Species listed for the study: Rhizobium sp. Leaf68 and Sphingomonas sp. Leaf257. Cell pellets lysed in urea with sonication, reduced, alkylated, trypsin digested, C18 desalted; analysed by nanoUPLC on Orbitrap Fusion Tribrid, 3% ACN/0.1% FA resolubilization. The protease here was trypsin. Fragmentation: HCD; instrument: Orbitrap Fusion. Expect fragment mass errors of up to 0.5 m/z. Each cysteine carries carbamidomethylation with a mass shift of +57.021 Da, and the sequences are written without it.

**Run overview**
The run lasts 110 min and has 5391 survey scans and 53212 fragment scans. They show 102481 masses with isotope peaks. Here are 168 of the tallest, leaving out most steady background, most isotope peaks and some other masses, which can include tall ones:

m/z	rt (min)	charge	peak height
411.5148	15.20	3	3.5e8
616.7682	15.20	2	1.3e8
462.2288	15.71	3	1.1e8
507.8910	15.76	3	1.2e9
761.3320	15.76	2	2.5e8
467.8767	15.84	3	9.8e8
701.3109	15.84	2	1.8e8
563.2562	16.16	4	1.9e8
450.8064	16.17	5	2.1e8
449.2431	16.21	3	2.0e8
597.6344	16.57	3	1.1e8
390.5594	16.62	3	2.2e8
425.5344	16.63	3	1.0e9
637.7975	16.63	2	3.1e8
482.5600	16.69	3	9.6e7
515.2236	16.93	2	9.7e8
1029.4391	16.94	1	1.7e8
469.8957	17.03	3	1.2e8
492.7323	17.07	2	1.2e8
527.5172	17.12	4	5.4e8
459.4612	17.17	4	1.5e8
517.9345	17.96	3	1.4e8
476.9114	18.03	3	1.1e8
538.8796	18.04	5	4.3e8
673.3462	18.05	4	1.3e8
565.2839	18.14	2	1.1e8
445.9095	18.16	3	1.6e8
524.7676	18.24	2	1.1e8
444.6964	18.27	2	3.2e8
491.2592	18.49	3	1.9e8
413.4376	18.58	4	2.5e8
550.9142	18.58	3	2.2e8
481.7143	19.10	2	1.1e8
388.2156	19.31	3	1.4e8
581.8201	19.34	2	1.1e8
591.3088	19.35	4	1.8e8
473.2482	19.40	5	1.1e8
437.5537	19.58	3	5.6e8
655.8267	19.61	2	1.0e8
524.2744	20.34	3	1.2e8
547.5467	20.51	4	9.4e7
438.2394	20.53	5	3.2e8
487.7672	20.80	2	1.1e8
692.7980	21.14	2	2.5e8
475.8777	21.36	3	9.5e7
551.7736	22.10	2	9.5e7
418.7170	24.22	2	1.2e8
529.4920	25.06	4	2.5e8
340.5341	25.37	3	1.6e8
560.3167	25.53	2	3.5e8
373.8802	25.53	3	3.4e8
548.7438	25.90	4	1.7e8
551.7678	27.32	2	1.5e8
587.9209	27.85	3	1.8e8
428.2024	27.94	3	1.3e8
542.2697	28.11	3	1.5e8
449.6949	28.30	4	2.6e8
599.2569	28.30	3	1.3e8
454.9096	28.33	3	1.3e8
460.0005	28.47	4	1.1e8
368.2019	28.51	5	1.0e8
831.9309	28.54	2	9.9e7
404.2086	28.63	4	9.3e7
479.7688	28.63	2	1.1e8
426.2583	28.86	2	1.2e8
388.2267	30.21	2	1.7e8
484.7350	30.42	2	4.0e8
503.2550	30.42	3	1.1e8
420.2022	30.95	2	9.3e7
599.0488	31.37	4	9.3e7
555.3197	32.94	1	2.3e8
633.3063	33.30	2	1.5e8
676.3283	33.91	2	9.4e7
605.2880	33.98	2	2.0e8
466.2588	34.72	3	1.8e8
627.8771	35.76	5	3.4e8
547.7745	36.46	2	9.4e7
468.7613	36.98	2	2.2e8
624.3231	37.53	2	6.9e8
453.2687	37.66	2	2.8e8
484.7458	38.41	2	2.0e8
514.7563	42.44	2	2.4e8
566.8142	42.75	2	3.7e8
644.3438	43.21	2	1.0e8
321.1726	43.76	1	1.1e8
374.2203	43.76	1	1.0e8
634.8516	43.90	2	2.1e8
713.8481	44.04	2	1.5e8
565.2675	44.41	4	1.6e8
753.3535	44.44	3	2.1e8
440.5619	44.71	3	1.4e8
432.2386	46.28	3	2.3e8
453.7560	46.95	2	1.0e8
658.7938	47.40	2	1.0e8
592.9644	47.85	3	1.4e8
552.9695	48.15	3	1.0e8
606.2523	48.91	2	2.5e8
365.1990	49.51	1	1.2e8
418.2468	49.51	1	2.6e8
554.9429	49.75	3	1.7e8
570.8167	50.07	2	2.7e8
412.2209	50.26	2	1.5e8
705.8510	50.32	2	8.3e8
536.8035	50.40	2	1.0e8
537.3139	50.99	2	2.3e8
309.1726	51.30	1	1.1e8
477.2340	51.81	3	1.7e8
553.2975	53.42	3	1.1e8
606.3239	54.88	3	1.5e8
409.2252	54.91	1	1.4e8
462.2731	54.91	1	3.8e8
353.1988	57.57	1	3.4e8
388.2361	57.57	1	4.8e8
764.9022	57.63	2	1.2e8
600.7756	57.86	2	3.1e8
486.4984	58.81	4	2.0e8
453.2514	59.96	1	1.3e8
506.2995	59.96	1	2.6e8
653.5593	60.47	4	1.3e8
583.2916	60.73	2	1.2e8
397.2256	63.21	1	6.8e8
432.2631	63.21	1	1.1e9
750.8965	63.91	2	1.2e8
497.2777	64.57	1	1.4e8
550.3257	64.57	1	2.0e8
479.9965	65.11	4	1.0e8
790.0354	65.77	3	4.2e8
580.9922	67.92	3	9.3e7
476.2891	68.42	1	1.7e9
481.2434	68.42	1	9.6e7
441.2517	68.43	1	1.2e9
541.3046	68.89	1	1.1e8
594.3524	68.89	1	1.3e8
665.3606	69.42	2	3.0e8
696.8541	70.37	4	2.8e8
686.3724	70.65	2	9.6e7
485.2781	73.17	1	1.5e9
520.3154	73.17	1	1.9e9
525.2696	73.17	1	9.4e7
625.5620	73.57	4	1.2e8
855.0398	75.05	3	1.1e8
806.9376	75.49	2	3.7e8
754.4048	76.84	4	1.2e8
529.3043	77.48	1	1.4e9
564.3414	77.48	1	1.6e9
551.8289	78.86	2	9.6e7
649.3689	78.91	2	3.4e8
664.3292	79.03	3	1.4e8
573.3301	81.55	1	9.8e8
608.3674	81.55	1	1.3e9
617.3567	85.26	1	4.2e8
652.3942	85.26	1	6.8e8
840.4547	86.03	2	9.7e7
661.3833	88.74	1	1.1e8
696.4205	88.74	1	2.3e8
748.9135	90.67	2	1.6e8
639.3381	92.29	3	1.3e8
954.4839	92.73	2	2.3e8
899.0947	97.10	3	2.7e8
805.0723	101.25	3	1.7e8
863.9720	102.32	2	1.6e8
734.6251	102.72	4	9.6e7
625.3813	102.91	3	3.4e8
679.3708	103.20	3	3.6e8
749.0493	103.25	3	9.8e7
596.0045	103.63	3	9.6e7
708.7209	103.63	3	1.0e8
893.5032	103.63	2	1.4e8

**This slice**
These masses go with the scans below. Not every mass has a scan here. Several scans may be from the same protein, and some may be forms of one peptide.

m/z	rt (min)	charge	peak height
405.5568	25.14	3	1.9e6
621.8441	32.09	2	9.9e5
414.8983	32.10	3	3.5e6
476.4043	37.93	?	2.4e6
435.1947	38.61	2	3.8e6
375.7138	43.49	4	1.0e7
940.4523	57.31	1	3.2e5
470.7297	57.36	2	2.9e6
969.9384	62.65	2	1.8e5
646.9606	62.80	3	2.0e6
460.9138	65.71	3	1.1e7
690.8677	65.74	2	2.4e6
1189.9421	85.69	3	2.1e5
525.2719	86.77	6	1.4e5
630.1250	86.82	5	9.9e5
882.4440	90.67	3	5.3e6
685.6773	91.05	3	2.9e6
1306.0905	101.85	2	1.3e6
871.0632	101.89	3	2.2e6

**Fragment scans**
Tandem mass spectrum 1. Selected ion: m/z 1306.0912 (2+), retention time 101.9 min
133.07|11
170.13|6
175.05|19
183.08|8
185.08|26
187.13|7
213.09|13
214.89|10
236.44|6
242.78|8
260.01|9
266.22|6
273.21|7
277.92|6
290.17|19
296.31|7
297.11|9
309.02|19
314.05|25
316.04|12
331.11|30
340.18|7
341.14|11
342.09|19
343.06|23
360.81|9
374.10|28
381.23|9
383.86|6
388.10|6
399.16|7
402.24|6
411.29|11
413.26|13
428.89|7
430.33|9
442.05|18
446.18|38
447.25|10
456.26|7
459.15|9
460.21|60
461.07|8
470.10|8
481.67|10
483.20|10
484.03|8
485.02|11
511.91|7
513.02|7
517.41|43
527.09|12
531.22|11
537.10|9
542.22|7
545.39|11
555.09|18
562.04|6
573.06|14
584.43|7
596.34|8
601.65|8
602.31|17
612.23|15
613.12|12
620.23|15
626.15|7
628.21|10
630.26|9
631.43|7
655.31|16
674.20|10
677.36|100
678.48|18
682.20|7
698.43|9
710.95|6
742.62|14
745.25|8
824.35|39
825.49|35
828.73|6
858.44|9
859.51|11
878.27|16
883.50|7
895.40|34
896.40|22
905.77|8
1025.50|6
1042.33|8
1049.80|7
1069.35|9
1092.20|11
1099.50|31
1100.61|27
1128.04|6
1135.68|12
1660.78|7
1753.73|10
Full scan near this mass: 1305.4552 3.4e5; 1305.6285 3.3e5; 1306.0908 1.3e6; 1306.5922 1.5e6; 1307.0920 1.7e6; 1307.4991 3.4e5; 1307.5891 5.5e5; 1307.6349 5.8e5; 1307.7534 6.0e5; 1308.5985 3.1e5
Peaks accounted for:
ion	m/z
y1 +R	175.05
y2 +D	290.17
y4 +GI	460.21
y5 +C	620.23
y6 +G	677.36
y7 +F	824.35
y8 +A	895.40
y9 +F	1042.33
y10 +G	1099.50
y15	1753.73
y20(2+)	1135.68
b2 +VI	213.09
b3 +E	342.09
b4 +A	413.26
b6 +CG	630.26
b8 +LD	858.44
b10 +PN	1069.35
y2-NH3	273.21
y8-NH3	878.27
y9-NH3	1025.50
y12-H2O(2+)	698.43
b6-H2O	612.23
a2	185.08
a3	314.05
a6 or y5-H2O	602.31
y4 13C	461.07
y6 13C	678.48
y8 13C	896.40
y10 13C	1100.61
Plausible peptides:
1) VIEACGLDPNEWQGFAFGCGIDR - 99%

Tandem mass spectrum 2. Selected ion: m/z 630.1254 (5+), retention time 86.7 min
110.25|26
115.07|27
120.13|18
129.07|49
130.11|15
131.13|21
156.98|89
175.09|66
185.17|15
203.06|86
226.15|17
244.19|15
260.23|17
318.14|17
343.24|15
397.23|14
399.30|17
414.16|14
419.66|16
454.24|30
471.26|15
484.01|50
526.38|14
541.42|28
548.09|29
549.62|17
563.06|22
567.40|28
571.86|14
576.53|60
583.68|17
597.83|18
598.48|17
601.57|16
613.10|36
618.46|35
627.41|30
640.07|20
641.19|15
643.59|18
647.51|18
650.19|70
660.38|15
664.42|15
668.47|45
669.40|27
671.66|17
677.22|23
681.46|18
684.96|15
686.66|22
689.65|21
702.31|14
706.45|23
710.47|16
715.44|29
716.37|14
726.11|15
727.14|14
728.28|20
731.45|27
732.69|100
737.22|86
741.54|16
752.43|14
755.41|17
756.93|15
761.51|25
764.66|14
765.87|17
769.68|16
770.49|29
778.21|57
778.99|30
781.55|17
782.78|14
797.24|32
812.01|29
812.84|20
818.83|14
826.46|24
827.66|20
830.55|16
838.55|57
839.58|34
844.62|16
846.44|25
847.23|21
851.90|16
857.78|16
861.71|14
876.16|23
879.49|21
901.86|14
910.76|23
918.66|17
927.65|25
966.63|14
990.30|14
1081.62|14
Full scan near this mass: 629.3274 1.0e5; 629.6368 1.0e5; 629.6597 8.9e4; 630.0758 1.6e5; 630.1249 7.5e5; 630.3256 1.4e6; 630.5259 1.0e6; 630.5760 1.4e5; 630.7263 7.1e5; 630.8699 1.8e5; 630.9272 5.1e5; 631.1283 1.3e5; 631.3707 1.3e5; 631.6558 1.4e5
Peaks accounted for:
ion	m/z
y2 +LK	260.23
y3 +H	397.23
y4 +G	454.24
y5 +L	567.40
y6 +T	668.47
y7 +I	781.55
y8 +G	838.55
y9 +K	966.63
y9(2+)	484.01
y10 +D	1081.62
y14(2+)	732.69
y15(2+) +E	797.24
y16(2+) +V	846.44
y17(2+) +Q	910.76
b2 +SD	203.06
b12(2+)	664.42
b17(2+)	927.65
y1-H2O	129.07
a2	175.09
b14(2+) or y21(3+)	778.21
imm. H	110.25
imm. F	120.13
y8 13C	839.58
Plausible peptides:
1) SDSDATHTPMFHQVEGLVIDKGITLGHLK - 99%

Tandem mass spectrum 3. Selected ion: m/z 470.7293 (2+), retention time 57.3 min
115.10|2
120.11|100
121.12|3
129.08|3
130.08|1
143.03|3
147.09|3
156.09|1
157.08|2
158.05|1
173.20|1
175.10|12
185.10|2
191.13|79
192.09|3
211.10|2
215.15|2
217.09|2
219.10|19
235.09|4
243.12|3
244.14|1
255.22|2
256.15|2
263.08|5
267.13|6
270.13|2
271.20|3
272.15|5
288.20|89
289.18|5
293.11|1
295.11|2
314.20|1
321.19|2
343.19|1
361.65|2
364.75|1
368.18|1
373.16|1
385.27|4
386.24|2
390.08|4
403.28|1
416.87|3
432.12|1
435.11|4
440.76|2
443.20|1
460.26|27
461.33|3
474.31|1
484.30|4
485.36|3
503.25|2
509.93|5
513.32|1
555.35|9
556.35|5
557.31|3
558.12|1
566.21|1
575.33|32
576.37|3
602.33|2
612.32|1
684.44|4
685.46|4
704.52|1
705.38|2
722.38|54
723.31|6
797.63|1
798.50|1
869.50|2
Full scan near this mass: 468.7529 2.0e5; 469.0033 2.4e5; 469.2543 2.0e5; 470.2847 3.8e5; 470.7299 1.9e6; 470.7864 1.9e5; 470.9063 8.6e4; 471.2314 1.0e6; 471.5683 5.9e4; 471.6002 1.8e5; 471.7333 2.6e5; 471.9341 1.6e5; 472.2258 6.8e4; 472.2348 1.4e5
Peaks accounted for:
ion	m/z
y1 +R	175.10
y2 +I	288.20
y4 +GD	460.26
y5 +D	575.33
y6 +F	722.38
y6(2+)	361.65
b2 +AF	219.10
y1-H2O	157.08
y2-NH3	271.20
y3-H2O	385.27
y6-NH3	705.38
a2	191.13
imm. F	120.11
y4 13C	461.33
y5 13C	576.37
y6 13C	723.31
Plausible peptides:
1) AFFDGDIR - 90%
2) AFFDGDLR - 10%
These differ only by I and L, which have the same mass.

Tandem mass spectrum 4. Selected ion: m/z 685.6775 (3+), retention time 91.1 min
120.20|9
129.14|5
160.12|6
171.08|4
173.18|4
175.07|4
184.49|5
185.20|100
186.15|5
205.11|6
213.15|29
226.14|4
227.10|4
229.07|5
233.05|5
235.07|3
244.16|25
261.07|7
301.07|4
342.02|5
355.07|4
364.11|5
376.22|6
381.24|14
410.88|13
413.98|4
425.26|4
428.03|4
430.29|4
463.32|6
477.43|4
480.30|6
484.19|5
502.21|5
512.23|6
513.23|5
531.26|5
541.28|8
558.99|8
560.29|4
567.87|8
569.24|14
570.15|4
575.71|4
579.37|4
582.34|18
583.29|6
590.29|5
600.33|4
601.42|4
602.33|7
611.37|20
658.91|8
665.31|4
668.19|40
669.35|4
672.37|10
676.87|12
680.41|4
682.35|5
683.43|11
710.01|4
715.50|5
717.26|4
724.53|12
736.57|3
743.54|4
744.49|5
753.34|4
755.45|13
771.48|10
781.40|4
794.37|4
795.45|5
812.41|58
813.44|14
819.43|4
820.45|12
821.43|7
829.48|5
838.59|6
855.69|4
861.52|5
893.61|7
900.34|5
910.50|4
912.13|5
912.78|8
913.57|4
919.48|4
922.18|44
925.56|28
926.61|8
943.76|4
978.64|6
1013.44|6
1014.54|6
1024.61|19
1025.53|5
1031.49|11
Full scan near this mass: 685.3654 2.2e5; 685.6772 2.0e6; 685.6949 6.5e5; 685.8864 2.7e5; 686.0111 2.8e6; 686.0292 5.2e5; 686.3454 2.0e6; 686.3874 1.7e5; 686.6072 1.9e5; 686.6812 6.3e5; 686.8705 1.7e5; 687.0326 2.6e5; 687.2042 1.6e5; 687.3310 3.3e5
Peaks accounted for:
ion	m/z
y2 +PK	244.16
y3 +H	381.24
y4 +V	480.30
y5 +M	611.37
y6 +G	668.19
y7 +S	755.45
y8 +G	812.41
y9 +L	925.56
y10 +V	1024.61
y19(2+)	922.18
b2 +VI	213.15
b9	771.48
b11 +ME	1031.49
y1-H2O	129.14
y2-H2O	226.14
y8-NH3	795.45
a2	185.20
y6 13C	669.35
y8 13C	813.44
y9 13C	926.61
y10 13C	1025.53
Plausible peptides:
1) VIGGSGGGWMEVLGSGMVHPK - 99%

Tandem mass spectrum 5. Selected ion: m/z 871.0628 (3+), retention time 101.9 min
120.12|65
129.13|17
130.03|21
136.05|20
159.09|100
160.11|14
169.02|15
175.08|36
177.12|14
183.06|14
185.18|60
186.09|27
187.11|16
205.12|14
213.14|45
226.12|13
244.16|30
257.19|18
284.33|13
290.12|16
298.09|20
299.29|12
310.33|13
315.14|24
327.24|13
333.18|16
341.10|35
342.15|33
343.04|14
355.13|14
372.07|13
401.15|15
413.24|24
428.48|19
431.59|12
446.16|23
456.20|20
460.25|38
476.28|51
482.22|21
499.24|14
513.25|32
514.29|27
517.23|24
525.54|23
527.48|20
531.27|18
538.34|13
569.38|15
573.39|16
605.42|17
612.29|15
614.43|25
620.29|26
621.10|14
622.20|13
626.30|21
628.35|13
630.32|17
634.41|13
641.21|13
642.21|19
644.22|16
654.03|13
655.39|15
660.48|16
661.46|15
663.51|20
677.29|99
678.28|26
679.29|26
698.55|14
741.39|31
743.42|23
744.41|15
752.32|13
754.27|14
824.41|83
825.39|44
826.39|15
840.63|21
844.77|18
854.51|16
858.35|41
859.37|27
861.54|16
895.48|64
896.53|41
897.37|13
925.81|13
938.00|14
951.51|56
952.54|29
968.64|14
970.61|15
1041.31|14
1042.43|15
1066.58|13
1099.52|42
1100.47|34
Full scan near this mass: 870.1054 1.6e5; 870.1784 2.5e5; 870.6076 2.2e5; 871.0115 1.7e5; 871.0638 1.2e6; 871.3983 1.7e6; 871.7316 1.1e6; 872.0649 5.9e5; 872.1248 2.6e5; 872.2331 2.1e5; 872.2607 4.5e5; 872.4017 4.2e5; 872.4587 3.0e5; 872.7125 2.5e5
Same neutral mass as scan 1, in a different charge state and at about the same time. Shared peaks include scan 1's y2, y4, y5, y6, y7, y8, y9 and y10.
Peaks accounted for:
ion	m/z
y1 +R	175.08
y2 +D	290.12
y4 +GI	460.25
y5 +C	620.29
y6 +G	677.29
y7 +F	824.41
y8 +A	895.48
y9 +F	1042.43
y10 +G	1099.52
y11(2+) +Q	614.43
b2 +VI	213.14
b4 +EA	413.24
b6 +CG	630.32
b7 +L	743.42
b8 +D	858.35
b6-H2O	612.29
a2	185.18
imm. F	120.12
imm. W	159.09
y5 13C	621.10
y6 13C	678.28
y7 13C	825.39
b8 13C	859.37
y8 13C	896.53
y10 13C	1100.47
Plausible peptides:
1) VIEACGLDPNEWQGFAFGCGIDR - 99%

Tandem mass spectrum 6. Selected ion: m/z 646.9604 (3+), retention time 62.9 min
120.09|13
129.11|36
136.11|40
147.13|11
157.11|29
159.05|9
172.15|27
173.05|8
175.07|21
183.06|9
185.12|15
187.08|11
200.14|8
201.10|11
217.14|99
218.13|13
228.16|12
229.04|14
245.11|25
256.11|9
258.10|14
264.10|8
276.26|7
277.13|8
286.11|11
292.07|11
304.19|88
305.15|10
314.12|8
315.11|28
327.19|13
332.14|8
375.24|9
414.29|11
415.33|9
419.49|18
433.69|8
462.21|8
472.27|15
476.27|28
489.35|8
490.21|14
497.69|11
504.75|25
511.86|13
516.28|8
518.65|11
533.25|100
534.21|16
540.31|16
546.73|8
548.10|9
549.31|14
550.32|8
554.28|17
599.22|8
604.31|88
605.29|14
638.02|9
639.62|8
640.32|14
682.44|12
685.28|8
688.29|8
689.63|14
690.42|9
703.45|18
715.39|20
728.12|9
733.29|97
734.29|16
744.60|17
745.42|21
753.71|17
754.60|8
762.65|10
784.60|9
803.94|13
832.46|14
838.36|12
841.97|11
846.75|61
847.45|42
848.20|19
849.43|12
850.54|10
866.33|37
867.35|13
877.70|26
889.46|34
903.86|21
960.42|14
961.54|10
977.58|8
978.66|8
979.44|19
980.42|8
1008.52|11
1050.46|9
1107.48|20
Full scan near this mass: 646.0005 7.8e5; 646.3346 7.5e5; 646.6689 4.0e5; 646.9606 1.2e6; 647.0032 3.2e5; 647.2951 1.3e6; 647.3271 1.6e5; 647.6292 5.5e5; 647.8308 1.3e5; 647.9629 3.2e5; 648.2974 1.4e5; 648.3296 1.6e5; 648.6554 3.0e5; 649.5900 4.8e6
Peaks accounted for:
ion	m/z
y2 +ER	304.19
y4 +GD	476.27
y5 +G	533.25
y6 +A	604.31
y7 +E	733.29
y8 +V	832.46
y9 +G	889.46
y10 +A	960.42
b4(2+)	228.16
b7 +TFY	866.33
b7(2+)	433.69
b8 +L	979.44
b8(2+)	490.21
b9 +A	1050.46
b10 +G	1107.48
b10(2+)	554.28
y1-H2O	157.11
y5-NH3	516.28
b2-H2O	185.12
b6-H2O	685.28
a7	838.36
y1 or a2	175.07
imm. F	120.09
imm. Y	136.11
y5 13C	534.21
y6 13C	605.29
y7 13C	734.29
b7 13C	867.35
y10 13C	961.54
b8 13C	980.42
Plausible peptides:
1) AMHDTFYLAGVEAGGDER - 99%

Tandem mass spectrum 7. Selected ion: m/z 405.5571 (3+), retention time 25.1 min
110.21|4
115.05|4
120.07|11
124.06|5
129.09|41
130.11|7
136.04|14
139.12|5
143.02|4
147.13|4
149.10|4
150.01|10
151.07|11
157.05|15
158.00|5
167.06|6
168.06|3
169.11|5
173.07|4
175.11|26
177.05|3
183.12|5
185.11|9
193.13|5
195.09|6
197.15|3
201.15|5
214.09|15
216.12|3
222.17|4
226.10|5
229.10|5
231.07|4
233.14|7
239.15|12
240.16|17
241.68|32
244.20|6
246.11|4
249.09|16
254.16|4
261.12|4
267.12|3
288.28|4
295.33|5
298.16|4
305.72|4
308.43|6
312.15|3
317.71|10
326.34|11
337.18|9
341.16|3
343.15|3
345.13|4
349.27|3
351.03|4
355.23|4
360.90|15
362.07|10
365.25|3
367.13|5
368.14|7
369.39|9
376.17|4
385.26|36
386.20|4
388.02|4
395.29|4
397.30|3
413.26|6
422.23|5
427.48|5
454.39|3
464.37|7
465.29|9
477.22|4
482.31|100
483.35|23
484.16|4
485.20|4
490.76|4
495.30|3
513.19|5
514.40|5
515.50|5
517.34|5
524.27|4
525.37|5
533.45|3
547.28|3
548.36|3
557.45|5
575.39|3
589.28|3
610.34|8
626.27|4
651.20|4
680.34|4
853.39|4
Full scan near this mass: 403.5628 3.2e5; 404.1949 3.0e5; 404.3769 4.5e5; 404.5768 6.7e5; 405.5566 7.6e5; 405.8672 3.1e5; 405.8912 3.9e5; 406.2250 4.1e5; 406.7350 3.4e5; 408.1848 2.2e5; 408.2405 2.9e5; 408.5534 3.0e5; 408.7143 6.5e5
Peaks accounted for:
ion	m/z
y1 +R	175.11
y2 +I	288.28
y3 +P	385.26
y4 +P	482.31
y4(2+)	241.68
y5 +K	610.34
y7 +DQ	853.39
b2 +TM(ox)	249.09
b4 +LD	477.22
b4(2+)	239.15
y1-H2O	157.05
y4-NH3	465.29
y3 13C	386.20
y4 13C	483.35
Plausible peptides:
1) TM(ox)LDQKPPIR - 99%

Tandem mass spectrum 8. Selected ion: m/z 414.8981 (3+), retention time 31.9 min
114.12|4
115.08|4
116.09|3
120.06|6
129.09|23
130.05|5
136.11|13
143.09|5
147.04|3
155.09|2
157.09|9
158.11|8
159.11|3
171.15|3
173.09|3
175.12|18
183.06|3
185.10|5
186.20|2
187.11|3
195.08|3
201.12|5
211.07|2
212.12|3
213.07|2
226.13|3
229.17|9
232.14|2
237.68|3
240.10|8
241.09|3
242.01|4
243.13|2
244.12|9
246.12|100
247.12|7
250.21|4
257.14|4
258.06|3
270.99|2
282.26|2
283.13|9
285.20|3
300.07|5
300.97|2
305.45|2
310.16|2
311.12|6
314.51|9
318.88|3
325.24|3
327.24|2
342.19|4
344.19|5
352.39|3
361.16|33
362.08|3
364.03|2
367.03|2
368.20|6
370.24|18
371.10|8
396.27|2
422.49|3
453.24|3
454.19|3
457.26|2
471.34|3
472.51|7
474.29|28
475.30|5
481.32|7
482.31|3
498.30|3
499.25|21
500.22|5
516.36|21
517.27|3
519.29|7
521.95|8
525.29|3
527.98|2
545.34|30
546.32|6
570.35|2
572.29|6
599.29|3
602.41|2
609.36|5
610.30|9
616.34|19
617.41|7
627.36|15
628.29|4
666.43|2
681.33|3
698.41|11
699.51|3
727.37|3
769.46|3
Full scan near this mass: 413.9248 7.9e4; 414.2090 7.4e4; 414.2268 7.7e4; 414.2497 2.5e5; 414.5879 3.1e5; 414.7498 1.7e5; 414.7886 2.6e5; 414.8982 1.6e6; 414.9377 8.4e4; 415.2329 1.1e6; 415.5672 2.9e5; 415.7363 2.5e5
Peaks accounted for:
ion	m/z
y1 +R	175.12
y2 +A	246.12
y3 +D	361.16
y4 +L	474.29
y5 +A	545.34
y6 +A	616.34
b3 +KAG	257.14
b3(2+)	129.09
b4 +L	370.24
b6 +EQ	627.36
b6(2+)	314.51
b7 +A	698.41
b8 +A	769.46
y1-H2O	157.09
b6-NH3	610.30
a3 or y2-NH3	229.17
b5 or b10(2+)	499.25
y3 13C	362.08
y4 13C	475.30
y5 13C	546.32
y6 13C	617.41
b6 13C	628.29
b7 13C	699.51
Plausible peptides:
1) KAGLEQAALDAR - 99%

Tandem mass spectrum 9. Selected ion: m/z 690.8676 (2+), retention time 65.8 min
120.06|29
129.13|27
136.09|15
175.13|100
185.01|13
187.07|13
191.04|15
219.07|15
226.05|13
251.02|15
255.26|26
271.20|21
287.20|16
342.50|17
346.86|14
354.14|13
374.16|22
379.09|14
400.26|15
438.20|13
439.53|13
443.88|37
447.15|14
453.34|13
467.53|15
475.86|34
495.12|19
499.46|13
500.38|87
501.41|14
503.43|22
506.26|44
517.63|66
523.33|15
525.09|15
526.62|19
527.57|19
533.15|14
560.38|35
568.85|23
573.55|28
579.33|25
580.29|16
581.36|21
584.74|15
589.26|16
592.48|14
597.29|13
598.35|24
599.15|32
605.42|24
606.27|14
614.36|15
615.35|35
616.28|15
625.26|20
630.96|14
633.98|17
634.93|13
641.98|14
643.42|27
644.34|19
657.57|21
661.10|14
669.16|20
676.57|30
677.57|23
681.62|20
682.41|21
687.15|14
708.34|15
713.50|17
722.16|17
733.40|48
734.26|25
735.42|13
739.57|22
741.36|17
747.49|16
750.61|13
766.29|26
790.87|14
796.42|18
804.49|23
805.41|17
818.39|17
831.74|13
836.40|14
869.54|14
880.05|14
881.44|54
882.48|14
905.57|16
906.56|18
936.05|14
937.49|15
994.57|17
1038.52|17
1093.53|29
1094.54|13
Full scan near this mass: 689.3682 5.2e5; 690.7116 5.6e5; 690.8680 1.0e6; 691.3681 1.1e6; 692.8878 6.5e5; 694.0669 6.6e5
Peaks accounted for:
ion	m/z
y1 +R	175.13
y4 +IVL	500.38
y5 +D	615.35
y7(2+) +RD	443.88
b2 +AF	219.07
b6	766.29
b7 +D	881.44
b9 +IV	1093.53
y2-NH3	271.20
y5-NH3	598.35
a2	191.04
imm. F	120.06
y4 13C	501.41
y5 13C	616.28
b7 13C	882.48
b9 13C	1094.54
Plausible peptides:
1) AFFERDDIVLR - 85%

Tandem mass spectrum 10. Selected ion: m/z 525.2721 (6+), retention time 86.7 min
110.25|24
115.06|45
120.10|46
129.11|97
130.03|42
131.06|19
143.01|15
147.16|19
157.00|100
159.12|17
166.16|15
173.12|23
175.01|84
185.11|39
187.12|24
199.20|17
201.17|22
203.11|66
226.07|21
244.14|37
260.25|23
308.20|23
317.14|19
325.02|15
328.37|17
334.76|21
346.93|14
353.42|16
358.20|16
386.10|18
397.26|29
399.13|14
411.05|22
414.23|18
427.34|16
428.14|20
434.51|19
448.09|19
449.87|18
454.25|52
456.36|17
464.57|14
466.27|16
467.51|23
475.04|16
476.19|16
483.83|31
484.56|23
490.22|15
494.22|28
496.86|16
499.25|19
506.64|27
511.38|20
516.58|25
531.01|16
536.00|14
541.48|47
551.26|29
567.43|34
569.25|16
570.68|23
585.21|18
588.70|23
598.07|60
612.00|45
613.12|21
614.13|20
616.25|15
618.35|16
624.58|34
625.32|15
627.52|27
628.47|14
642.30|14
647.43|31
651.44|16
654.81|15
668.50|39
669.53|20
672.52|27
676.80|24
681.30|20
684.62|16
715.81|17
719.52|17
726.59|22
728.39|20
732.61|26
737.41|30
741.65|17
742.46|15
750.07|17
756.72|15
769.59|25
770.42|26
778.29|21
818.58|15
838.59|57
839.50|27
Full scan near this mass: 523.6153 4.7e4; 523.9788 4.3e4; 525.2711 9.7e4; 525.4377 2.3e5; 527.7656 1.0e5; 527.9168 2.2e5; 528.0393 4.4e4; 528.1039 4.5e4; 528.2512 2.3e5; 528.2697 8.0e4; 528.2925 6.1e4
Same neutral mass as scan 2, in a different charge state and at about the same time. The peaks in common include scan 2's y2, y3, y4, y5, y6, y8, y9(2+) and y14(2+).
Peaks accounted for:
ion	m/z
y1 +K	147.16
y2 +L	260.25
y3 +H	397.26
y4 +G	454.25
y5 +L	567.43
y6 +T	668.50
y8 +GI	838.59
y9(2+) +K	483.83
y10(2+) +D	541.48
y11(2+) +I	598.07
y14(2+) +GLV	732.61
b2 +SD	203.11
b5 +SDA	476.19
y1-H2O	129.11
y6-NH3	651.44
b2-H2O	185.11
imm. F	120.10
y6 13C	669.53
y8 13C	839.50
Plausible peptides:
1) SDSDATHTPMFHQVEGLVIDKGITLGHLK - 99%

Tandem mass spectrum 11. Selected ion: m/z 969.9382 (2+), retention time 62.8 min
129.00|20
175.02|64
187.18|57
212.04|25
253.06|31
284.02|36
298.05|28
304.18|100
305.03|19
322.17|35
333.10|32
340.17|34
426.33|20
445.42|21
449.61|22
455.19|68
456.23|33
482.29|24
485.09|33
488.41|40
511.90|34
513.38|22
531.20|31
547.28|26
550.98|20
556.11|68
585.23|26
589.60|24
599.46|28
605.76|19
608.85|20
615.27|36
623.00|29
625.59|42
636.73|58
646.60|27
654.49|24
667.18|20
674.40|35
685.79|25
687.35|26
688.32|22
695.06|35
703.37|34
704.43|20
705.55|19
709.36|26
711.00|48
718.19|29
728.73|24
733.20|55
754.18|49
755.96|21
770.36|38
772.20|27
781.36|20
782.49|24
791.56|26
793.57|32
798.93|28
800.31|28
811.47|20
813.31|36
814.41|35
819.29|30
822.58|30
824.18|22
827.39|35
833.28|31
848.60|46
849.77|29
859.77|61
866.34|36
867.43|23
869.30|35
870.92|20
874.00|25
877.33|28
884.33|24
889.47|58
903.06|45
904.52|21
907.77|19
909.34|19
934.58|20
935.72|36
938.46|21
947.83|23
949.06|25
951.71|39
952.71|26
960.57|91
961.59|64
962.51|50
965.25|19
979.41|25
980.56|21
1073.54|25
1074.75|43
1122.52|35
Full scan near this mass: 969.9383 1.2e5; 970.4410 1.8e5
The same neutral mass as scan 6, at another charge and at about the same time. The peaks in common include scan 6's b7, b8, y2, y7, y9 and y10.
Peaks accounted for:
ion	m/z
y2 +ER	304.18
y7	733.20
y9 +GV	889.47
y9(2+)	445.42
y10 +A	960.57
y11 +L	1073.54
y17(2+)	934.58
b3 +AMH	340.17
b4 +D	455.19
b5 +T	556.11
b6 +F	703.37
b7 +Y	866.34
b8 +L	979.41
b3-H2O	322.17
y1 or a2	175.02
b6 13C	704.43
b7 13C	867.43
y10 13C	961.59
Plausible peptides:
1) AMHDTFYLAGVEAGGDER - 99%

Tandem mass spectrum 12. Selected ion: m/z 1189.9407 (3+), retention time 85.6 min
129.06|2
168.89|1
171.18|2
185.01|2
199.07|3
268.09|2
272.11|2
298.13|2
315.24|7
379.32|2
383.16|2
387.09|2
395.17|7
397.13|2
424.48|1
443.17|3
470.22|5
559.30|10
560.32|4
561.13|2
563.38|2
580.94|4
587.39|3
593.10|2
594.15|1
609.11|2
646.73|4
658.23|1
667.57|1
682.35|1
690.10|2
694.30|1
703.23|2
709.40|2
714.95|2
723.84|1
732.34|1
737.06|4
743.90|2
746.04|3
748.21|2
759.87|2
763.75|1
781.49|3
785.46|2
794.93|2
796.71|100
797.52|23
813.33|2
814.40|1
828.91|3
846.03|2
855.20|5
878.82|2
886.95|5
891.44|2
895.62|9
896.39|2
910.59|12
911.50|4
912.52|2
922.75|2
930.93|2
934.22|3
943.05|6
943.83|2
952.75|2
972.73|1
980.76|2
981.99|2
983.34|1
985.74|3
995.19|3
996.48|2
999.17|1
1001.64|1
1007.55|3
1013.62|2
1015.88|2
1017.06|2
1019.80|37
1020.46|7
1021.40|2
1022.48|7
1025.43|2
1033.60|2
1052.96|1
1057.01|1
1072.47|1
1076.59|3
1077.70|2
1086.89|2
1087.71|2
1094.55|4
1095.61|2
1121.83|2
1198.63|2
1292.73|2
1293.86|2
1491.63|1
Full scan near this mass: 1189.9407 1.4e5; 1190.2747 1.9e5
Peaks accounted for: nothing assigned
Plausible peptides: no peptide assigned

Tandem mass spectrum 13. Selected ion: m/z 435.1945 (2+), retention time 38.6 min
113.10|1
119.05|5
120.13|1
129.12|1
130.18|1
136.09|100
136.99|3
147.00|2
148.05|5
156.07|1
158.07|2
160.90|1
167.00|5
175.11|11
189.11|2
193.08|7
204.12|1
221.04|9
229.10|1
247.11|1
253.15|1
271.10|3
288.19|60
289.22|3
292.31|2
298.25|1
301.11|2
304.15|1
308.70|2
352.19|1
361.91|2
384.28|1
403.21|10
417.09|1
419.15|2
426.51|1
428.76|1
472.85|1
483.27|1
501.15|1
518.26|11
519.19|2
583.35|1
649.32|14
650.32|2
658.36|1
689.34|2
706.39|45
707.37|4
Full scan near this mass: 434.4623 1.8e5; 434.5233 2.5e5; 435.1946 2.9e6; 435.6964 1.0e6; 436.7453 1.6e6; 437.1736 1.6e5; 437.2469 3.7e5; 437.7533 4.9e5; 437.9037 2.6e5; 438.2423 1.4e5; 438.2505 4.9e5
Peaks accounted for:
ion	m/z
y1 +R	175.11
y2 +L	288.19
y3 +D	403.21
y4 +D	518.26
y5 +M	649.32
y6 +G	706.39
b2 +YG	221.04
y1-NH3	158.07
y2-NH3	271.10
a2	193.08
y4 13C	519.19
y5 13C	650.32
y6 13C	707.37
Plausible peptides:
1) YGMDDLR - 99%

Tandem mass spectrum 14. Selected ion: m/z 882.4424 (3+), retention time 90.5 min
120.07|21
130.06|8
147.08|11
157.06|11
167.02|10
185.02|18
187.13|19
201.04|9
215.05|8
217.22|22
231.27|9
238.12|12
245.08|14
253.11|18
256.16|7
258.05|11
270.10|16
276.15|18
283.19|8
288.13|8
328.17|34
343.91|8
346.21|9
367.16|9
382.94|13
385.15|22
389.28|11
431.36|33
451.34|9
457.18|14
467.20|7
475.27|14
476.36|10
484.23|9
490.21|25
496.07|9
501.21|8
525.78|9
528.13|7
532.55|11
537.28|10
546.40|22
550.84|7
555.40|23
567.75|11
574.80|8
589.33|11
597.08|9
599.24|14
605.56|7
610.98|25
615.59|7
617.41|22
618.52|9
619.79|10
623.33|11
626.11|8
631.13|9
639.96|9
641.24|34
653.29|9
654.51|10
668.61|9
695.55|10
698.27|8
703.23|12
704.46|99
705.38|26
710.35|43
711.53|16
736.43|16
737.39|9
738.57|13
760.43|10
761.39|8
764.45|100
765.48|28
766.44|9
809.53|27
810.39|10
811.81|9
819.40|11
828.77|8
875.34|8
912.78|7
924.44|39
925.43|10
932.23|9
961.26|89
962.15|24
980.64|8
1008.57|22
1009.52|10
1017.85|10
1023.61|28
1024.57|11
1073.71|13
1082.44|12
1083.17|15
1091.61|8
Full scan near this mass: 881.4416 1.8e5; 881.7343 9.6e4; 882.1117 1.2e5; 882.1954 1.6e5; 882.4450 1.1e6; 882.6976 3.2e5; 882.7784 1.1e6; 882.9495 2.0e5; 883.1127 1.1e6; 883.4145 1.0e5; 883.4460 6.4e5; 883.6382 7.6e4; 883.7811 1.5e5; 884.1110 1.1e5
Peaks accounted for:
ion	m/z
y1 +K	147.08
y2 +E	276.15
y3 +I	389.28
y5 +YT	653.29
y6 +G	710.35
y7 +V	809.53
y8 +D	924.44
y9 +V	1023.61
y13(2+)	704.46
y15(2+) +TE	819.40
b5	617.41
b6 +F	764.45
b6(2+)	382.94
b7(2+) +P	431.36
b8 +F	1008.57
b9(2+) +T	555.40
b11(2+) +EP	668.61
b9-H2O	1091.61
a5	589.33
a6	736.43
a8	980.64
imm. F	120.07
b5 13C	618.52
y6 13C	711.53
b6 13C	765.48
y7 13C	810.39
y8 13C	925.43
b8 13C	1009.52
y9 13C	1024.57
Plausible peptides:
1) LRPSYFPFTEPSAEVDVGYTIEK - 99%

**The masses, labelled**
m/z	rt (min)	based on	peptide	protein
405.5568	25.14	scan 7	TM(ox)LDQKPPIR	pheS
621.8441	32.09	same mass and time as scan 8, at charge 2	KAGLEQAALDAR	a variant or close relative of pheS
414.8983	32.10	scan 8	KAGLEQAALDAR	a variant or close relative of pheS
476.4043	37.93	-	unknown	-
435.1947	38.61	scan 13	YGMDDLR	pheS
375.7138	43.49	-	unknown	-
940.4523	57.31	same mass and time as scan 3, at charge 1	AFFDGDIR	pheS
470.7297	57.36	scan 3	AFFDGDIR	pheS
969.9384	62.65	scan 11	AMHDTFYLAGVEAGGDER	pheS
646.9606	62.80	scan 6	AMHDTFYLAGVEAGGDER	pheS
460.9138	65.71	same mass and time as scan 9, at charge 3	AFFERDDIVLR	pheS
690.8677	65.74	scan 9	AFFERDDIVLR	pheS
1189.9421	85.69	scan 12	unknown	-
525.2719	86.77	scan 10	SDSDATHTPMFHQVEGLVIDKGITLGHLK	pheS
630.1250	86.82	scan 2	SDSDATHTPMFHQVEGLVIDKGITLGHLK	pheS
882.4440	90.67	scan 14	LRPSYFPFTEPSAEVDVGYTIEK	pheS
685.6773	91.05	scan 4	VIGGSGGGWMEVLGSGMVHPK	pheS
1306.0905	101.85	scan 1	VIEACGLDPNEWQGFAFGCGIDR	pheS
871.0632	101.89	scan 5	VIEACGLDPNEWQGFAFGCGIDR	pheS

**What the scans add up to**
- Scans 1, 2, 3, 4, 5, 6, 7, 8, 9, 10, 11, 13 and 14: 10 peptides of Phenylalanine--tRNA ligase alpha subunit (pheS, A0ABX1UI92, Sphingomonas sanguinis) or of its close relatives.